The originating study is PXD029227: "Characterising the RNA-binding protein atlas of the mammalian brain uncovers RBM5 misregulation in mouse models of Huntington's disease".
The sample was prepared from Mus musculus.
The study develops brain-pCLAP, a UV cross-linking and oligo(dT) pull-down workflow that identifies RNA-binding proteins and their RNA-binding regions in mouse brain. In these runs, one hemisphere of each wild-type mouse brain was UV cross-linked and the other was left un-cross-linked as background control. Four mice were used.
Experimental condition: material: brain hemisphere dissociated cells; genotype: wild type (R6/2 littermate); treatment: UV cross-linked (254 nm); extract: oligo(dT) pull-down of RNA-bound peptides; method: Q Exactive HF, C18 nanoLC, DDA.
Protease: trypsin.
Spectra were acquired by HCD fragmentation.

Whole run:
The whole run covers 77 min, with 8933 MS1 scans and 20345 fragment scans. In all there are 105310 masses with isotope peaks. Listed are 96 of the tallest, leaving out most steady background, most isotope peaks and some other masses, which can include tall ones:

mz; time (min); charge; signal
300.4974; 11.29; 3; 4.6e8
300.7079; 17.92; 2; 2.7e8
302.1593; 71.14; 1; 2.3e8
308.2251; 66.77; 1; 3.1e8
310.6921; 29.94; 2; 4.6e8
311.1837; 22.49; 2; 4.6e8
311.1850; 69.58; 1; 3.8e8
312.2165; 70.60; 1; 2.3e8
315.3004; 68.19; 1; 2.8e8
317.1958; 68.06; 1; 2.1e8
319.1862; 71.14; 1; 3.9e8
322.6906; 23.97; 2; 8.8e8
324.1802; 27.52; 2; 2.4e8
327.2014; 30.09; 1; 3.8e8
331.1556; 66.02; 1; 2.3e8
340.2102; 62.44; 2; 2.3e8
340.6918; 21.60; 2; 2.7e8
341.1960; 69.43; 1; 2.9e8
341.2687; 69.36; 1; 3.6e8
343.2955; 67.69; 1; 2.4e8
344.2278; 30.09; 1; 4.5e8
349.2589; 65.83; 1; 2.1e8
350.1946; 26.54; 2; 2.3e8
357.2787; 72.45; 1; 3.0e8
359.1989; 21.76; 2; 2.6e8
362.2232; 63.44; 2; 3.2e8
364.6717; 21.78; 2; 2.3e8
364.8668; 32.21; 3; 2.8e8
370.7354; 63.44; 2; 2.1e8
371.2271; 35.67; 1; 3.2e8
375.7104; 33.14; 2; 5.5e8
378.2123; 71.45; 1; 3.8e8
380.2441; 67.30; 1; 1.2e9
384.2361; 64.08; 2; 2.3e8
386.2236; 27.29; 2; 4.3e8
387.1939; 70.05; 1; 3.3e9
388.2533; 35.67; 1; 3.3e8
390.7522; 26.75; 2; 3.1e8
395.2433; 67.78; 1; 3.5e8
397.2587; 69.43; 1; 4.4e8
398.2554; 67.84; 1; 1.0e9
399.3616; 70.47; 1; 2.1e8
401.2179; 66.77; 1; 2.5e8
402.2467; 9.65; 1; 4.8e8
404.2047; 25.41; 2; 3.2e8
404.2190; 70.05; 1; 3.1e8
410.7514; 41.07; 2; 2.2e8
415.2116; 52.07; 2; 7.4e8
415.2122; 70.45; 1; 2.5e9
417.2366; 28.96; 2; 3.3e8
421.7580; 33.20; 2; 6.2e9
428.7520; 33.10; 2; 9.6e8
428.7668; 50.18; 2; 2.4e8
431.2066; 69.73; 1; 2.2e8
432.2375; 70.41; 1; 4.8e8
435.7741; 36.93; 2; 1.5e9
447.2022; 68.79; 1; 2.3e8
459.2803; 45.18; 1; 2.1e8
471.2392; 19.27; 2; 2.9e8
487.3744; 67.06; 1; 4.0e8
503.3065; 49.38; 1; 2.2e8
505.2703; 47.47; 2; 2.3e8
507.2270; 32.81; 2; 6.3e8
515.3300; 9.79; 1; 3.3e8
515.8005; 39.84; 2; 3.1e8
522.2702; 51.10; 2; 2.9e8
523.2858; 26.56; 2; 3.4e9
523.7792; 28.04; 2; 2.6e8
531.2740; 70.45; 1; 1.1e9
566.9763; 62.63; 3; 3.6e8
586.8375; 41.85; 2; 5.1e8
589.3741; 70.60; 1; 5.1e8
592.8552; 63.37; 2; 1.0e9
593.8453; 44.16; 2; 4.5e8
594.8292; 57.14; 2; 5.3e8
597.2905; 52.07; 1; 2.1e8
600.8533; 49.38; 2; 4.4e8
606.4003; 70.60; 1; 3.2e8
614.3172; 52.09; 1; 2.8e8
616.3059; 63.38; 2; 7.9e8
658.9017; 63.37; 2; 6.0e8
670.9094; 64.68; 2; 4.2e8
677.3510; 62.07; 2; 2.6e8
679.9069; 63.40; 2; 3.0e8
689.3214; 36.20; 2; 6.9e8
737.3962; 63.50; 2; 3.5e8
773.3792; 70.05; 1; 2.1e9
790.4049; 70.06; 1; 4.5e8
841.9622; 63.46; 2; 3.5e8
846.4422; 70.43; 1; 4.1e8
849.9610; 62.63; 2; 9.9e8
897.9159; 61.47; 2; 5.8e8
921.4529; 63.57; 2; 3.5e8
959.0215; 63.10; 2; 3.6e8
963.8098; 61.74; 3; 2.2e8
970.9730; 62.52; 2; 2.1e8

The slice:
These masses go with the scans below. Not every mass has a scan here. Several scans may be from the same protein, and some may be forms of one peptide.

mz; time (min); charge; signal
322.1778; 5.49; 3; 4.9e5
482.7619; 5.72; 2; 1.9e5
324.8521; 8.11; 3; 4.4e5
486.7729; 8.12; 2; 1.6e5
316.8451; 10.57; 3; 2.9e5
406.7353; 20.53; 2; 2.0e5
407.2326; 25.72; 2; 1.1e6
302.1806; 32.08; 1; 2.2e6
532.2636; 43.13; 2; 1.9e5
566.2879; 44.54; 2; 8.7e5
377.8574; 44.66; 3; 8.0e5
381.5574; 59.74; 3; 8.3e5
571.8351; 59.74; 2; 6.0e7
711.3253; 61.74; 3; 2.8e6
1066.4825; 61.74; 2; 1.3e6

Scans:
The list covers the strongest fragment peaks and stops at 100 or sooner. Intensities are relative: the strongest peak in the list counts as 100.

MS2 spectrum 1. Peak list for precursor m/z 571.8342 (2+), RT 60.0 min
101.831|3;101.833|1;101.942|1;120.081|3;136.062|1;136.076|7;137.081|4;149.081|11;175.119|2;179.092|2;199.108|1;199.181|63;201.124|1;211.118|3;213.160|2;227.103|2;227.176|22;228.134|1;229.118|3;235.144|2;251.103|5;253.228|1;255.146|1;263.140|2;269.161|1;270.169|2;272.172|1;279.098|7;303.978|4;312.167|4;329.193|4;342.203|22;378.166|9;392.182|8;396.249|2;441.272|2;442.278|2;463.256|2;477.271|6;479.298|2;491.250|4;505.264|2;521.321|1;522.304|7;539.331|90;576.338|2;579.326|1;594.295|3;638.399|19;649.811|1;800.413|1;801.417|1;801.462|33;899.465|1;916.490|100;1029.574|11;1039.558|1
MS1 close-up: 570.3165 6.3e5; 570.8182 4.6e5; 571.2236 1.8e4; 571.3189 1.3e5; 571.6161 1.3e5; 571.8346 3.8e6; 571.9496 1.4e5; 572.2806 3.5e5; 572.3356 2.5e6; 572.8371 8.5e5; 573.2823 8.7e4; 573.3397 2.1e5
Candidates:
1. LLDYVPIGPR (high)
Source protein: Vesicle-fusing ATPase (Nsf, P46460)
Marked peaks: 136.076 is Y immonium, 175.119 is y1, 199.181 is a2, 201.124 is LD-CO internal, 227.176 is b2, 229.118 is LD internal, 235.144 is YV-CO internal, 251.103 is DY-CO internal, 255.146 is y2-NH3, 263.140 is YV internal, 270.169 is y5 2+, 272.172 is y2, 279.098 is DY internal, 312.167 is y3-NH3, 329.193 is y3, 342.203 is b3, 378.166 is DYV internal, 392.182 is LDY internal, 442.278 is y4, 477.271 is a4, 491.250 is LDYV internal, 505.264 is b4, 522.304 is y5-NH3, 539.331 is y5, 638.399 is y6, 801.462 is y7, 899.465 is y8-NH3, 916.490 is y8, 1029.574 is y9

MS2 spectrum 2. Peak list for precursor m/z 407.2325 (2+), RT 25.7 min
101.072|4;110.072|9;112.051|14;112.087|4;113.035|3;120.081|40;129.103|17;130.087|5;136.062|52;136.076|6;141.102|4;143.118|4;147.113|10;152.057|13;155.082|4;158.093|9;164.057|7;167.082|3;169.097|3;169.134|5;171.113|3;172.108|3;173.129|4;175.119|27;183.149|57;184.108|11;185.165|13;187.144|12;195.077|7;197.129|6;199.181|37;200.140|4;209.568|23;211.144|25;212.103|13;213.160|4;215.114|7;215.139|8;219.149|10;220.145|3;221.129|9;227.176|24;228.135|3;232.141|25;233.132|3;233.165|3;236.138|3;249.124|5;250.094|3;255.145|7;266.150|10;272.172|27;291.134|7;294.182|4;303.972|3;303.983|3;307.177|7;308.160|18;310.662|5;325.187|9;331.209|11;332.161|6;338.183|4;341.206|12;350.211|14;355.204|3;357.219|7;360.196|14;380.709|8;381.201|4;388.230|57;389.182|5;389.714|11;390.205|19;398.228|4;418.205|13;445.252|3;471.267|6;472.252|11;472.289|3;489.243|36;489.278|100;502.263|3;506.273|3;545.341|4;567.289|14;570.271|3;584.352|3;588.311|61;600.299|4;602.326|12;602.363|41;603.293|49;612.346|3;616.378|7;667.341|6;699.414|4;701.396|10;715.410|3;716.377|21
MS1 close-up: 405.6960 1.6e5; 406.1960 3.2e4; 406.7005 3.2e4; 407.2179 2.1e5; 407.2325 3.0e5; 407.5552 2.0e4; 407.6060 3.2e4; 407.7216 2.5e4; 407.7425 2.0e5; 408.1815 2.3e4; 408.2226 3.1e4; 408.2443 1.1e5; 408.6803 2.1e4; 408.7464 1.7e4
Candidates:
1. NPLTGVGR (high)
Source protein: RNA-binding protein 34 (Rbm34, Q8C5L7)
Marked peaks: 112.087 is R-NH3 immonium, 158.093 is y1-NH3, 175.119 is y1, 184.108 is a2, 195.077 is b2-NH3, 212.103 is b2, 215.114 is y2-NH3, 232.141 is y2, 236.138 is y5-H2O 2+, 307.177 is b3-H2O, 308.160 is b3-NH3, 325.187 is b3, 331.209 is y3, 341.206 is y7-H2O 2+, 350.211 is y7 2+, 388.230 is y4, 398.228 is prec-H2O 2+, 471.267 is y5-H2O, 472.252 is y5-NH3, 489.278 is y5, 584.352 is y6-H2O, 602.363 is y6, 699.414 is y7

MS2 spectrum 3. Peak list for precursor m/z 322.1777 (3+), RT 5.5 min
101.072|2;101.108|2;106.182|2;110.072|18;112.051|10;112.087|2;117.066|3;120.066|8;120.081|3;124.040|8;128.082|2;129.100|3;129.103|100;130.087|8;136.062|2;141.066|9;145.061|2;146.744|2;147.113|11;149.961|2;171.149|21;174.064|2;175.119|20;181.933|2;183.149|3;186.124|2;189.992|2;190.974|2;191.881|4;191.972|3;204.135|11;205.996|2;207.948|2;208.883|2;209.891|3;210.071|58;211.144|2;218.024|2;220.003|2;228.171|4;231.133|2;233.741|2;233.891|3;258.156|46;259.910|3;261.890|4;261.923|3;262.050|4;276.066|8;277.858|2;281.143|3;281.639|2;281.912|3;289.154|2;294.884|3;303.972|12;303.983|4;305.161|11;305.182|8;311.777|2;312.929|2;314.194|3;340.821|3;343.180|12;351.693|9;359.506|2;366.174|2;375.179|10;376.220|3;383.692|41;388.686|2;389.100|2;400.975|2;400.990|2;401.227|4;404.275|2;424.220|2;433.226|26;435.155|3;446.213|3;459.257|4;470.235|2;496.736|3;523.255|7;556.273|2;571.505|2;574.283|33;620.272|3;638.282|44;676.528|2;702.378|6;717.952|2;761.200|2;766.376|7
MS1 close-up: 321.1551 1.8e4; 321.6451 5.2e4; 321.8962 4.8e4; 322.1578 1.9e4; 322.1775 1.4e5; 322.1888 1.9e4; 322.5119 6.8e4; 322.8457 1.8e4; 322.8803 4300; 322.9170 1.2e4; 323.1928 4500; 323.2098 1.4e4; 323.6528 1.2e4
Candidates:
1. VVKDM[Oxidation]ATGK (high)
Source protein: Nucleolysin TIAR (Tial1, P70318) (or a close relative)
Marked peaks: 101.108 is K immonium, 129.103 is y1-H2O, 130.087 is y1-NH3, 147.113 is y1, 171.149 is a2, 186.124 is y2-H2O, 204.135 is y2, 289.154 is y8 3+, 305.182 is y3, 351.693 is y7-CH4SO 2+, 375.179 is y7-NH3 2+, 376.220 is y4, 383.692 is y7 2+, 401.227 is y8-CH4SO 2+, 424.220 is y8-H2O 2+, 433.226 is y8 2+, 435.155 is DM[Oxidation]AT internal, 459.257 is y5-CH4SO, 523.255 is y5, 574.283 is y6-CH4SO, 620.272 is y6-H2O, 638.282 is y6, 702.378 is y7-CH4SO, 766.376 is y7

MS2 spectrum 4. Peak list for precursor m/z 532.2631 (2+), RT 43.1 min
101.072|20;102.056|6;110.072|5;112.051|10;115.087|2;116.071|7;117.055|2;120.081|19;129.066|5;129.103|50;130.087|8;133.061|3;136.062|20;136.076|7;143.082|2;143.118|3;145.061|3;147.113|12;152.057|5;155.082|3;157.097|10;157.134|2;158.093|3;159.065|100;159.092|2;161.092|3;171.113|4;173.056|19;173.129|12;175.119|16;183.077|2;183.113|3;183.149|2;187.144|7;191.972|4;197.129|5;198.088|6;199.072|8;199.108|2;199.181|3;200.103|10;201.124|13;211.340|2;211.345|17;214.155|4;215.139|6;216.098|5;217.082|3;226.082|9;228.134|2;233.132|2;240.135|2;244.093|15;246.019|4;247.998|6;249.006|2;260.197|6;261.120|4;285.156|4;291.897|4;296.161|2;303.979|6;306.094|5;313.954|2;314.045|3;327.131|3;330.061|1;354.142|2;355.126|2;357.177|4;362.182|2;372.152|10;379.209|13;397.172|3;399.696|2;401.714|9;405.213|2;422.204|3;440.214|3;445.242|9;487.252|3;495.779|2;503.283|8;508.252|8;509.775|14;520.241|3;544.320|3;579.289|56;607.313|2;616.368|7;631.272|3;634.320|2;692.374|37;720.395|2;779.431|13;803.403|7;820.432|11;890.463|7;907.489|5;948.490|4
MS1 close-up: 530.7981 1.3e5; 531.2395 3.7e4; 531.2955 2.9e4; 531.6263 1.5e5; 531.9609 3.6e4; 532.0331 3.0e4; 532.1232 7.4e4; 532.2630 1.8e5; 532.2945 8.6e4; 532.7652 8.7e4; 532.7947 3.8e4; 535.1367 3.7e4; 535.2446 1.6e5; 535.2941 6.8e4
Candidates:
1. N[Deamidated]GAQIAEGFR (high)
Source protein: RNA-binding protein 34 (Rbm34, Q8C5L7)
Marked peaks: 101.072 is Q immonium, 102.056 is E immonium, 120.081 is F immonium, 145.061 is a2, 158.093 is y1-NH3, 173.056 is b2, 175.119 is y1, 216.098 is a3, 226.082 is b3-H2O, 244.093 is b3, 354.142 is b4-H2O, 355.126 is b4-NH3, 362.182 is y3-NH3, 372.152 is b4, 379.209 is y3, 401.714 is y7-H2O 2+, 508.252 is y4, 579.289 is y5, 692.374 is y6, 803.403 is y7-NH3, 820.432 is y7, 948.490 is y9

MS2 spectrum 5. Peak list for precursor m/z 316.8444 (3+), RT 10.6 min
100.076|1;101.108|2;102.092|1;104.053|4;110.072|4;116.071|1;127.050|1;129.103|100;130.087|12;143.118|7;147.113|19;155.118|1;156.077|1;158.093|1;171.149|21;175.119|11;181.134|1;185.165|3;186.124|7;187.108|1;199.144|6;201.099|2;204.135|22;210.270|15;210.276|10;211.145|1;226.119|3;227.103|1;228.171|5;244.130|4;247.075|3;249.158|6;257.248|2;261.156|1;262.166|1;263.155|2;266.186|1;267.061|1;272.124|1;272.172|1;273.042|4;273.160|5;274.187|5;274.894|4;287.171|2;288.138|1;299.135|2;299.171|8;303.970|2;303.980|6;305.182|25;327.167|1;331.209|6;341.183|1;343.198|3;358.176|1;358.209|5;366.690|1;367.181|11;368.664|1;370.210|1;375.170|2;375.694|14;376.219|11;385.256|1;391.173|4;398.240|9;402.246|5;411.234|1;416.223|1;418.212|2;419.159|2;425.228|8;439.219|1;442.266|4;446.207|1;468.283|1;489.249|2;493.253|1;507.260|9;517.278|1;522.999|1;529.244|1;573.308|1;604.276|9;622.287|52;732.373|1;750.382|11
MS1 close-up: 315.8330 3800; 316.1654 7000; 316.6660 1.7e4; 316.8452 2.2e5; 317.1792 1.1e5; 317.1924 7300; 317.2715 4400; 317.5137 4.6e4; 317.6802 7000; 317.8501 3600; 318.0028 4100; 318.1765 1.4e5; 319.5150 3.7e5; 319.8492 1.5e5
Compared with scan 3, the neutral mass is about 16.00 Da lighter. Shared peaks include scan 3's y1, y2, y3 and y4. Shifted by that mass, divided by the ion's charge: that scan's y5 to 507.260, y6 to 622.287, y7 to 750.382, y7 2+ to 375.694, y8 2+ to 425.228.
Candidates:
1. VVKDMATGK (high)
Source protein: Nucleolysin TIAR (Tial1, P70318) (or a close relative)
Marked peaks: 101.108 is K immonium, 104.053 is M immonium, 129.103 is y1-H2O, 130.087 is y1-NH3, 147.113 is y1, 155.118 is b3-H2O 2+, 171.149 is a2, 181.134 is b2-H2O, 186.124 is y2-H2O, 187.108 is y2-NH3, 199.144 is b2, 204.135 is y2, 228.171 is VK internal, 244.130 is KD internal, 247.075 is DM internal, 287.171 is y3-H2O, 305.182 is y3, 343.198 is VKD internal, 358.209 is y4-H2O, 366.690 is y7-H2O 2+, 367.181 is y7-NH3 2+, 375.170 is KDM internal, 375.694 is y7 2+, 376.219 is y4, 416.223 is y8-H2O 2+, 419.159 is DMAT internal, 425.228 is y8 2+, 442.266 is b4, 446.207 is KDMA internal, 489.249 is y5-H2O, 507.260 is y5, 573.308 is b5, 604.276 is y6-H2O, 622.287 is y6, 732.373 is y7-H2O, 750.382 is y7

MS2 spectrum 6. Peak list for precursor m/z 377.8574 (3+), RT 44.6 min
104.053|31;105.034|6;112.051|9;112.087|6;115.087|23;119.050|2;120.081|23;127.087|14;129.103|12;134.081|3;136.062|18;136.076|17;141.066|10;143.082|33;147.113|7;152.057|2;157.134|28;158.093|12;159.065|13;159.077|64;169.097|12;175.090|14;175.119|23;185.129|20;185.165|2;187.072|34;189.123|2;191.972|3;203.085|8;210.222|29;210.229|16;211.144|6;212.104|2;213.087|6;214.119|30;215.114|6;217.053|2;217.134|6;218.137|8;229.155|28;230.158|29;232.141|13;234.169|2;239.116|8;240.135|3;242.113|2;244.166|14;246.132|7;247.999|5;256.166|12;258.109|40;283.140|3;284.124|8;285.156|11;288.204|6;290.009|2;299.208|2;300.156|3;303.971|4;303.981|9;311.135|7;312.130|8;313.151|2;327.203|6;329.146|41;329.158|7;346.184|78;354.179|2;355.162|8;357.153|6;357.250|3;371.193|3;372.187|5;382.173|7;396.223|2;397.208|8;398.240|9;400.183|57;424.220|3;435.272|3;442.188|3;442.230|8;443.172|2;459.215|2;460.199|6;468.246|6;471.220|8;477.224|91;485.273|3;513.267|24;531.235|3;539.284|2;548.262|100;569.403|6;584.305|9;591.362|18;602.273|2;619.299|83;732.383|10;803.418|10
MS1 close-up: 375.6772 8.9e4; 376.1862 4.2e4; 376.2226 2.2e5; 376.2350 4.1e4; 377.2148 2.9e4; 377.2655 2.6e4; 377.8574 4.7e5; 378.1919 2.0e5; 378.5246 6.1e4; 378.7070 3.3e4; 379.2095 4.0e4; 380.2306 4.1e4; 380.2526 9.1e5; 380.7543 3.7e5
Candidates:
1. DAAAALAAMNGR (high)
Source protein: Nucleolysin TIAR (Tial1, P70318)
Marked peaks: 104.053 is M immonium, 112.087 is R-NH3 immonium, 115.087 is AA-CO internal, 143.082 is AA internal, 157.134 is AL-CO internal, 158.093 is y1-NH3, 159.077 is a2, 175.090 is AM-CO internal, 175.119 is y1, 185.129 is AL internal, 187.072 is b2, 203.085 is AM internal, 214.119 is AAA internal, 215.114 is y2-NH3, 232.141 is y2, 239.116 is y4 2+, 256.166 is AAL internal, 258.109 is b3, 285.156 is AAAA internal, 311.135 is b4-H2O, 327.203 is AAAL internal, 329.146 is b4, 329.158 is y3-NH3, 346.184 is y3, 372.187 is a5, 382.173 is b5-H2O, 400.183 is b5, 459.215 is y4-H2O, 460.199 is y4-NH3, 477.224 is y4, 485.273 is a6, 513.267 is b6, 531.235 is y5-NH3, 548.262 is y5, 584.305 is b7, 602.273 is y6-NH3, 619.299 is y6, 732.383 is y7, 803.418 is y8

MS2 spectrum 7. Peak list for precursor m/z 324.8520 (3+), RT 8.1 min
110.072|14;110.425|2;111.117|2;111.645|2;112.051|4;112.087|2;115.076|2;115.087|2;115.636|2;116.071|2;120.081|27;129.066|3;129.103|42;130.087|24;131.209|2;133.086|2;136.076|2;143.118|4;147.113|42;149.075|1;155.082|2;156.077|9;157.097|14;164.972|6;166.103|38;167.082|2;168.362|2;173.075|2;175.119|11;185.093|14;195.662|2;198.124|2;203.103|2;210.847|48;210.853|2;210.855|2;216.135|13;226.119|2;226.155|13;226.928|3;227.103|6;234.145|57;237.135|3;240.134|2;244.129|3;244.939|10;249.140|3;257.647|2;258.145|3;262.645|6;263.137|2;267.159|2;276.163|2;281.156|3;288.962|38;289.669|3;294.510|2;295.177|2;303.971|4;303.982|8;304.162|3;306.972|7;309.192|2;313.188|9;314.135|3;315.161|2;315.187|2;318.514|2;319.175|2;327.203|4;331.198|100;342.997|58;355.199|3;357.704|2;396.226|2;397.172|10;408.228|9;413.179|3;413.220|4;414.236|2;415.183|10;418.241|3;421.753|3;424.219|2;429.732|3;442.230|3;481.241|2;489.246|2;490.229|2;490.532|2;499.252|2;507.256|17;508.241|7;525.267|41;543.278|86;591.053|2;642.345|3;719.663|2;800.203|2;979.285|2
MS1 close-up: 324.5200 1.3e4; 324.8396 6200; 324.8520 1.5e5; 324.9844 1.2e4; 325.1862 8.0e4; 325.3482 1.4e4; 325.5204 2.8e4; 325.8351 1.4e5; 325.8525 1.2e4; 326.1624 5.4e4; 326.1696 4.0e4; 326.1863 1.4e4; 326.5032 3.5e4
Candidates:
1. KPESTVPSK (high)
Source protein: Intracellular hyaluronan-binding protein 4 (Habp4, Q9JKS5)
Marked peaks: 129.103 is y1-H2O, 130.087 is y1-NH3, 147.113 is y1, 157.097 is y3-H2O 2+, 166.103 is y3 2+, 167.082 is PS-H2O internal, 185.093 is PS internal, 216.135 is y2-H2O, 226.155 is b2, 227.103 is PE internal, 234.145 is y2, 257.647 is y5-NH3 2+, 263.137 is b5-H2O 2+, 313.188 is y3-H2O, 314.135 is PES internal, 319.175 is prec-NH3 3+, 327.203 is a3, 331.198 is y3, 355.199 is b3, 414.236 is a4, 415.183 is PEST internal, 424.219 is b4-H2O, 442.230 is b4, 525.267 is b5-H2O, 543.278 is b5, 642.345 is b6

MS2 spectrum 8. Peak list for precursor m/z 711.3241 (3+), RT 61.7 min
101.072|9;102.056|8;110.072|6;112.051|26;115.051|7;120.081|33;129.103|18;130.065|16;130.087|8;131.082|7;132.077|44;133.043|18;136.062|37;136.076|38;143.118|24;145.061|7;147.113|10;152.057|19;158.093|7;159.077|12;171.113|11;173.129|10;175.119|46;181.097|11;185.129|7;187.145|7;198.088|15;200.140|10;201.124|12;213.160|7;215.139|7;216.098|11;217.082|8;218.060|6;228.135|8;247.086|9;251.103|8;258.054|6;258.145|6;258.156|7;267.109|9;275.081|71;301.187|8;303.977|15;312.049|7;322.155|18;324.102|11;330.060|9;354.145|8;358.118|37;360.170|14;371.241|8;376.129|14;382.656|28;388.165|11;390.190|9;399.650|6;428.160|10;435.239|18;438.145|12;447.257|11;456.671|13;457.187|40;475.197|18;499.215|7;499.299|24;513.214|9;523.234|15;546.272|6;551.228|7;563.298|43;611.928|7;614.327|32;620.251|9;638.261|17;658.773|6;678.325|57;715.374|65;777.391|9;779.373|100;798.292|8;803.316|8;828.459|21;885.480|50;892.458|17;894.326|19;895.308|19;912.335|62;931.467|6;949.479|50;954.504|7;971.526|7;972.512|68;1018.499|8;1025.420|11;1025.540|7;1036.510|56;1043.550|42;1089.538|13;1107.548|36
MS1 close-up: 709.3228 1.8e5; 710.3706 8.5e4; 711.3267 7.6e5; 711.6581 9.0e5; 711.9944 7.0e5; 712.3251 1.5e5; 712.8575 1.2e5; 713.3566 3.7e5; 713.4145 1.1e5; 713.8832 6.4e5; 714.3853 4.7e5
Candidates:
1. NC[Carbamidomethyl]TVYC[Carbamidomethyl]GGIASGLTDQLM[Oxidation]R (high)
Source protein: Nucleolysin TIAR (Tial1, P70318)
Marked peaks: 101.072 is Q immonium, 115.051 is GG internal, 131.082 is AS-CO internal, 133.043 is C(cam) immonium, 136.076 is Y immonium, 143.118 is GI-CO internal, 145.061 is SG internal, 158.093 is y1-NH3, 159.077 is AS internal, 171.113 is GI internal, 173.129 is TV-CO internal, 175.119 is y1, 185.129 is IA internal, 187.145 is LT-CO internal, 198.088 is ASG-H2O internal, 201.124 is TV internal, 215.139 is LT internal, 216.098 is ASG internal, 217.082 is TD internal, 218.060 is C[Carbamidomethyl]G internal, 228.135 is GGI internal, 247.086 is a2, 258.054 is b2-NH3, 258.145 is SGL internal, 258.156 is y2-CH4SO, 275.081 is b2, 322.155 is y2, 324.102 is YC[Carbamidomethyl] internal, 358.118 is b3-H2O, 371.241 is y3-CH4SO, 376.129 is b3, 388.165 is C[Carbamidomethyl]GGI internal, 390.190 is y6 2+, 435.239 is y3, 438.145 is YC[Carbamidomethyl]GG internal, 457.187 is b4-H2O, 475.197 is b4, 499.299 is y4-CH4SO, 546.272 is y4-NH3, 563.298 is y4, 614.327 is y5-CH4SO, 620.251 is b5-H2O, 638.261 is b5, 678.325 is y5, 715.374 is y6-CH4SO, 779.373 is y6, 798.292 is b6, 828.459 is y7-CH4SO, 885.480 is y8-CH4SO, 892.458 is y7, 894.326 is b8-H2O, 895.308 is b8-NH3, 912.335 is b8, 931.467 is y8-H2O, 949.479 is y8, 972.512 is y9-CH4SO, 1018.499 is y9-H2O, 1025.420 is b9, 1036.510 is y9, 1043.550 is y10-CH4SO, 1089.538 is y10-H2O, 1107.548 is y10

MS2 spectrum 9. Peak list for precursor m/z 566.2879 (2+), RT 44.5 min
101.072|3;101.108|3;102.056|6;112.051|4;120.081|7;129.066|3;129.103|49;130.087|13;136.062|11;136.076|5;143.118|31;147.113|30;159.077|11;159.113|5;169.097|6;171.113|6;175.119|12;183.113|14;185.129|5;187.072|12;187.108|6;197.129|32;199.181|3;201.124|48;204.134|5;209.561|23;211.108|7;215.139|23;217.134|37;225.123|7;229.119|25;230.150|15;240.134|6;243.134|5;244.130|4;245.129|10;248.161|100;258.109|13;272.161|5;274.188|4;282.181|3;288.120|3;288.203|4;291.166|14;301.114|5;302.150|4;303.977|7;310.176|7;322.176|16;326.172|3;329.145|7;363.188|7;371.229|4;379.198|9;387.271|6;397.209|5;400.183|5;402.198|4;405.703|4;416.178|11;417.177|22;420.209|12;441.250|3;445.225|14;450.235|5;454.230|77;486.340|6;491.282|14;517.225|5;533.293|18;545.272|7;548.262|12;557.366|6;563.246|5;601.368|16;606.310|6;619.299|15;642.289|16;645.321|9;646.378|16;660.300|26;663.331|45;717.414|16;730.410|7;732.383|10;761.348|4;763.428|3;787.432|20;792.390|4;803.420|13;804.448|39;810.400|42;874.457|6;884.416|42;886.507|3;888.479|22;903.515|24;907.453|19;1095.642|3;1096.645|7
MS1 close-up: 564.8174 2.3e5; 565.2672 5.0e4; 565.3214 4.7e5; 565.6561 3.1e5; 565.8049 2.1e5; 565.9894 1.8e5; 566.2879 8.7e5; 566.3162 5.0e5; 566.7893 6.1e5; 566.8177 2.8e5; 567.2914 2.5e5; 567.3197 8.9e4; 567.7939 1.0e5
The same neutral mass as scan 6, at another charge and at about the same time. Shared peaks include scan 6's b3, b4, b5, y1, y5, y6, y7 and y8.
Candidates:
1. DAAAALAAMNGR (fairly high)
Source protein: Nucleolysin TIAR (Tial1, P70318)
Marked peaks: 159.077 is a2, 175.119 is y1, 187.072 is b2, 258.109 is b3, 329.145 is b4, 400.183 is b5, 548.262 is y5, 619.299 is y6, 732.383 is y7, 803.420 is y8, 874.457 is y9

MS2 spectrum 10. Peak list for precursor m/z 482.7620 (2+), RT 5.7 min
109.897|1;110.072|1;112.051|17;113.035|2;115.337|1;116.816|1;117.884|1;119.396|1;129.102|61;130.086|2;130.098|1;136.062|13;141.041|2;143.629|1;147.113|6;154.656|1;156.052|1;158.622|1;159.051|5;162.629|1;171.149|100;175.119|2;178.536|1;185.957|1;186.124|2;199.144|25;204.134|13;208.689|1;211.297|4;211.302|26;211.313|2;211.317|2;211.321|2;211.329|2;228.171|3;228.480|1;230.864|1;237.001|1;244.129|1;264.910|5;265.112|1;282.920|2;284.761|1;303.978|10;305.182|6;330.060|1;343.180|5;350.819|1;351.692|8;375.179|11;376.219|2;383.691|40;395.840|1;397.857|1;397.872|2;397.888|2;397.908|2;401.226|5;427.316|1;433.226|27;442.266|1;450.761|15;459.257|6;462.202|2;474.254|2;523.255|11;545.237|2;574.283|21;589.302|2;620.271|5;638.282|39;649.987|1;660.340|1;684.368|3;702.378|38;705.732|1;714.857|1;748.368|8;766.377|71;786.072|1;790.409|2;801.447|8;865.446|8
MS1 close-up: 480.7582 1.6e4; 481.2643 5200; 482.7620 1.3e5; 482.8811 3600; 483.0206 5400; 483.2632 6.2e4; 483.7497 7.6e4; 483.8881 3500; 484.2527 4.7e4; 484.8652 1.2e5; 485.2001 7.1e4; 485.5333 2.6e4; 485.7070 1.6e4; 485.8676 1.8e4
The same neutral mass as scan 3, at another charge and at about the same time. The peaks in common include that scan's y2, y3, y4, y5, y6, y7, y7 2+ and y8 2+.
Candidates:
1. VVKDM[Oxidation]ATGK (high)
Source protein: Nucleolysin TIAR (Tial1, P70318) (or a close relative)
Marked peaks: 129.102 is y1-H2O, 130.086 is y1-NH3, 147.113 is y1, 171.149 is a2, 186.124 is y2-H2O, 199.144 is b2, 204.134 is y2, 228.171 is VK internal, 244.129 is KD internal, 305.182 is y3, 351.692 is y7-CH4SO 2+, 375.179 is y7-NH3 2+, 376.219 is y4, 383.691 is y7 2+, 401.226 is y8-CH4SO 2+, 433.226 is y8 2+, 442.266 is b4, 450.761 is prec-CH4SO 2+, 459.257 is y5-CH4SO, 462.202 is KDM[Oxidation]A internal, 523.255 is y5, 574.283 is y6-CH4SO, 589.302 is b5, 620.271 is y6-H2O, 638.282 is y6, 660.340 is b6, 702.378 is y7-CH4SO, 748.368 is y7-H2O, 766.377 is y7, 801.447 is y8-CH4SO, 865.446 is y8

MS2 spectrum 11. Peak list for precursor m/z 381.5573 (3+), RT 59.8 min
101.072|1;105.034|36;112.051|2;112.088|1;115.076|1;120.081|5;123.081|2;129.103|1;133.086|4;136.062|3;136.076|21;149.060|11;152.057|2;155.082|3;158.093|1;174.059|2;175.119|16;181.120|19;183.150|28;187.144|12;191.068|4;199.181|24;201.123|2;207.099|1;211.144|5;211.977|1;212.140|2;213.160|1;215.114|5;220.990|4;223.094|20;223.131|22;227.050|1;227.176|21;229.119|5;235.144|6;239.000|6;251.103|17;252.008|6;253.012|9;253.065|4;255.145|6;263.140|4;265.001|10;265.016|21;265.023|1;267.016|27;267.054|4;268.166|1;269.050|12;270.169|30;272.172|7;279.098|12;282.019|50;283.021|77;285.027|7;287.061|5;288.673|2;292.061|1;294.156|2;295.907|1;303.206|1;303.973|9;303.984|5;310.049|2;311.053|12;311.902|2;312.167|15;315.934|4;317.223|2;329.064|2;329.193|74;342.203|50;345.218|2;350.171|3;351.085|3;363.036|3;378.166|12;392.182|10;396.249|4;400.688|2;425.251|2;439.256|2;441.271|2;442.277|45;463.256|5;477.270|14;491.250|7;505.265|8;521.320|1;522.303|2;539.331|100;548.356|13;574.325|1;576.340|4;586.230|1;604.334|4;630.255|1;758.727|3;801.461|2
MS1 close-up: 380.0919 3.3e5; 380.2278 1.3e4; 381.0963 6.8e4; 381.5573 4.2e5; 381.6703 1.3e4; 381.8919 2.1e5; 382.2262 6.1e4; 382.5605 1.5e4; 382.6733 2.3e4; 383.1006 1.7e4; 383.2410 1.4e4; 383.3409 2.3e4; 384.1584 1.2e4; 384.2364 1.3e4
Same neutral mass as scan 1, in a different charge state and at about the same time. Recurring here: that scan's b4, y1, y2, y3, y4, y5, y5 2+ and y7.
Candidates:
1. LLDYVPIGPR (high)
Source protein: Vesicle-fusing ATPase (Nsf, P46460)
Marked peaks: 112.088 is R-NH3 immonium, 136.076 is Y immonium, 155.082 is GP internal, 158.093 is y1-NH3, 175.119 is y1, 183.150 is PI-CO internal, 199.181 is a2, 201.123 is LD-CO internal, 211.144 is PI internal, 227.176 is b2, 229.119 is LD internal, 235.144 is YV-CO internal, 251.103 is DY-CO internal, 255.145 is y2-NH3, 263.140 is YV internal, 268.166 is PIG internal, 270.169 is y5 2+, 272.172 is y2, 279.098 is DY internal, 312.167 is y3-NH3, 329.193 is y3, 342.203 is b3, 378.166 is DYV internal, 392.182 is LDY internal, 425.251 is y4-NH3, 442.277 is y4, 477.270 is a4, 491.250 is LDYV internal, 505.265 is b4, 522.303 is y5-NH3, 539.331 is y5, 576.340 is a5, 604.334 is b5, 801.461 is y7

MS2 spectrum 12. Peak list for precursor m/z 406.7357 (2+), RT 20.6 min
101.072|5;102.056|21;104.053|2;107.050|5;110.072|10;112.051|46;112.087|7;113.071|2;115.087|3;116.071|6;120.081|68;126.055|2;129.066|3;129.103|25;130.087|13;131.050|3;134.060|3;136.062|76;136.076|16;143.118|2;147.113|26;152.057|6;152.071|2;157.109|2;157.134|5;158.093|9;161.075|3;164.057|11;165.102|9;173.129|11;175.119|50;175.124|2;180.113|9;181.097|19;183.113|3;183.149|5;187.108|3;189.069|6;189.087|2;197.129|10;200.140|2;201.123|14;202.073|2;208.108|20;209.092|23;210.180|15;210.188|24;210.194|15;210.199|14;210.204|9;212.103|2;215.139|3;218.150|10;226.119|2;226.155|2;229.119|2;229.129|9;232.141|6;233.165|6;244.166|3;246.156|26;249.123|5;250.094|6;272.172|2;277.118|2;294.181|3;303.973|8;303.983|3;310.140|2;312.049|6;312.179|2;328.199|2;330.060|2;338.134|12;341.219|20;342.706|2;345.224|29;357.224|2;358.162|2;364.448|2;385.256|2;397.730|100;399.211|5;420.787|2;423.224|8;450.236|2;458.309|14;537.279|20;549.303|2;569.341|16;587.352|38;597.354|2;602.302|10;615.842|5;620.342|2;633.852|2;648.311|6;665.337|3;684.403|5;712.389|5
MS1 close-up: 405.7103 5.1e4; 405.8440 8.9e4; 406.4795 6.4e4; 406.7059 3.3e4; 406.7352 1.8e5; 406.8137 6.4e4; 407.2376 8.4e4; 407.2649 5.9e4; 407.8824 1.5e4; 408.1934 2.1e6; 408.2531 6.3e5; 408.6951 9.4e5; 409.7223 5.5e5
Candidates:
1. QPEIVAR (high)
Source protein: Cholesterol 24-hydroxylase (Cyp46a1, Q9WVK8)
Marked peaks: 101.072 is a1, 102.056 is E immonium, 112.087 is R-NH3 immonium, 157.109 is y1-H2O, 158.093 is y1-NH3, 175.119 is y1, 208.108 is b2-H2O, 209.092 is b2-NH3, 226.119 is b2, 229.129 is y2-NH3, 246.156 is y2, 294.181 is y5 2+, 328.199 is y3-NH3, 338.134 is b3-NH3, 342.706 is y6 2+, 345.224 is y3, 397.730 is prec-H2O 2+, 450.236 is b4-H2O, 458.309 is y4, 549.303 is b5-H2O, 569.341 is y5-H2O, 587.352 is y5, 620.342 is b6-H2O, 684.403 is y6

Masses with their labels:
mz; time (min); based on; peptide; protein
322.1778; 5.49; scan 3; VVKDM[Oxidation]ATGK; Tial1 (or a close relative)
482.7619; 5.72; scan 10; VVKDM[Oxidation]ATGK; Tial1 (or a close relative)
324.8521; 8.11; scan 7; KPESTVPSK; Habp4
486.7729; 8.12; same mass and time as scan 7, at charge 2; KPESTVPSK; Habp4
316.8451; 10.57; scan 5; VVKDMATGK; Tial1 (or a close relative)
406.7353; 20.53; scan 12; QPEIVAR; Cyp46a1
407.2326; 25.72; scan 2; NPLTGVGR; Rbm34
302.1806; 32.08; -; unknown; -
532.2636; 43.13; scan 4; N[Deamidated]GAQIAEGFR; Rbm34
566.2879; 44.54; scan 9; DAAAALAAMNGR; Tial1
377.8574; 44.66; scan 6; DAAAALAAMNGR; Tial1
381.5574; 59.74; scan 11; LLDYVPIGPR; Nsf
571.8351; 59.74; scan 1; LLDYVPIGPR; Nsf
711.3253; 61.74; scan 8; NC[Carbamidomethyl]TVYC[Carbamidomethyl]GGIASGLTDQLM[Oxidation]R; Tial1
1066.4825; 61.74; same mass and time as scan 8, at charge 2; NC[Carbamidomethyl]TVYC[Carbamidomethyl]GGIASGLTDQLM[Oxidation]R; Tial1

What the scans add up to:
- Scans 2 and 4: 2 peptides of RNA-binding protein 34 (Rbm34, Q8C5L7). These scans cover residues 267-276 and 325-332 of its 442 residues.
- Scans 3, 5, 6, 8, 9 and 10: 3 peptides of Nucleolysin TIAR (Tial1, P70318). These scans cover residues 77-88, 145-153 and 221-239 of its 392 residues. 1 of the peptides could also come from a close relative.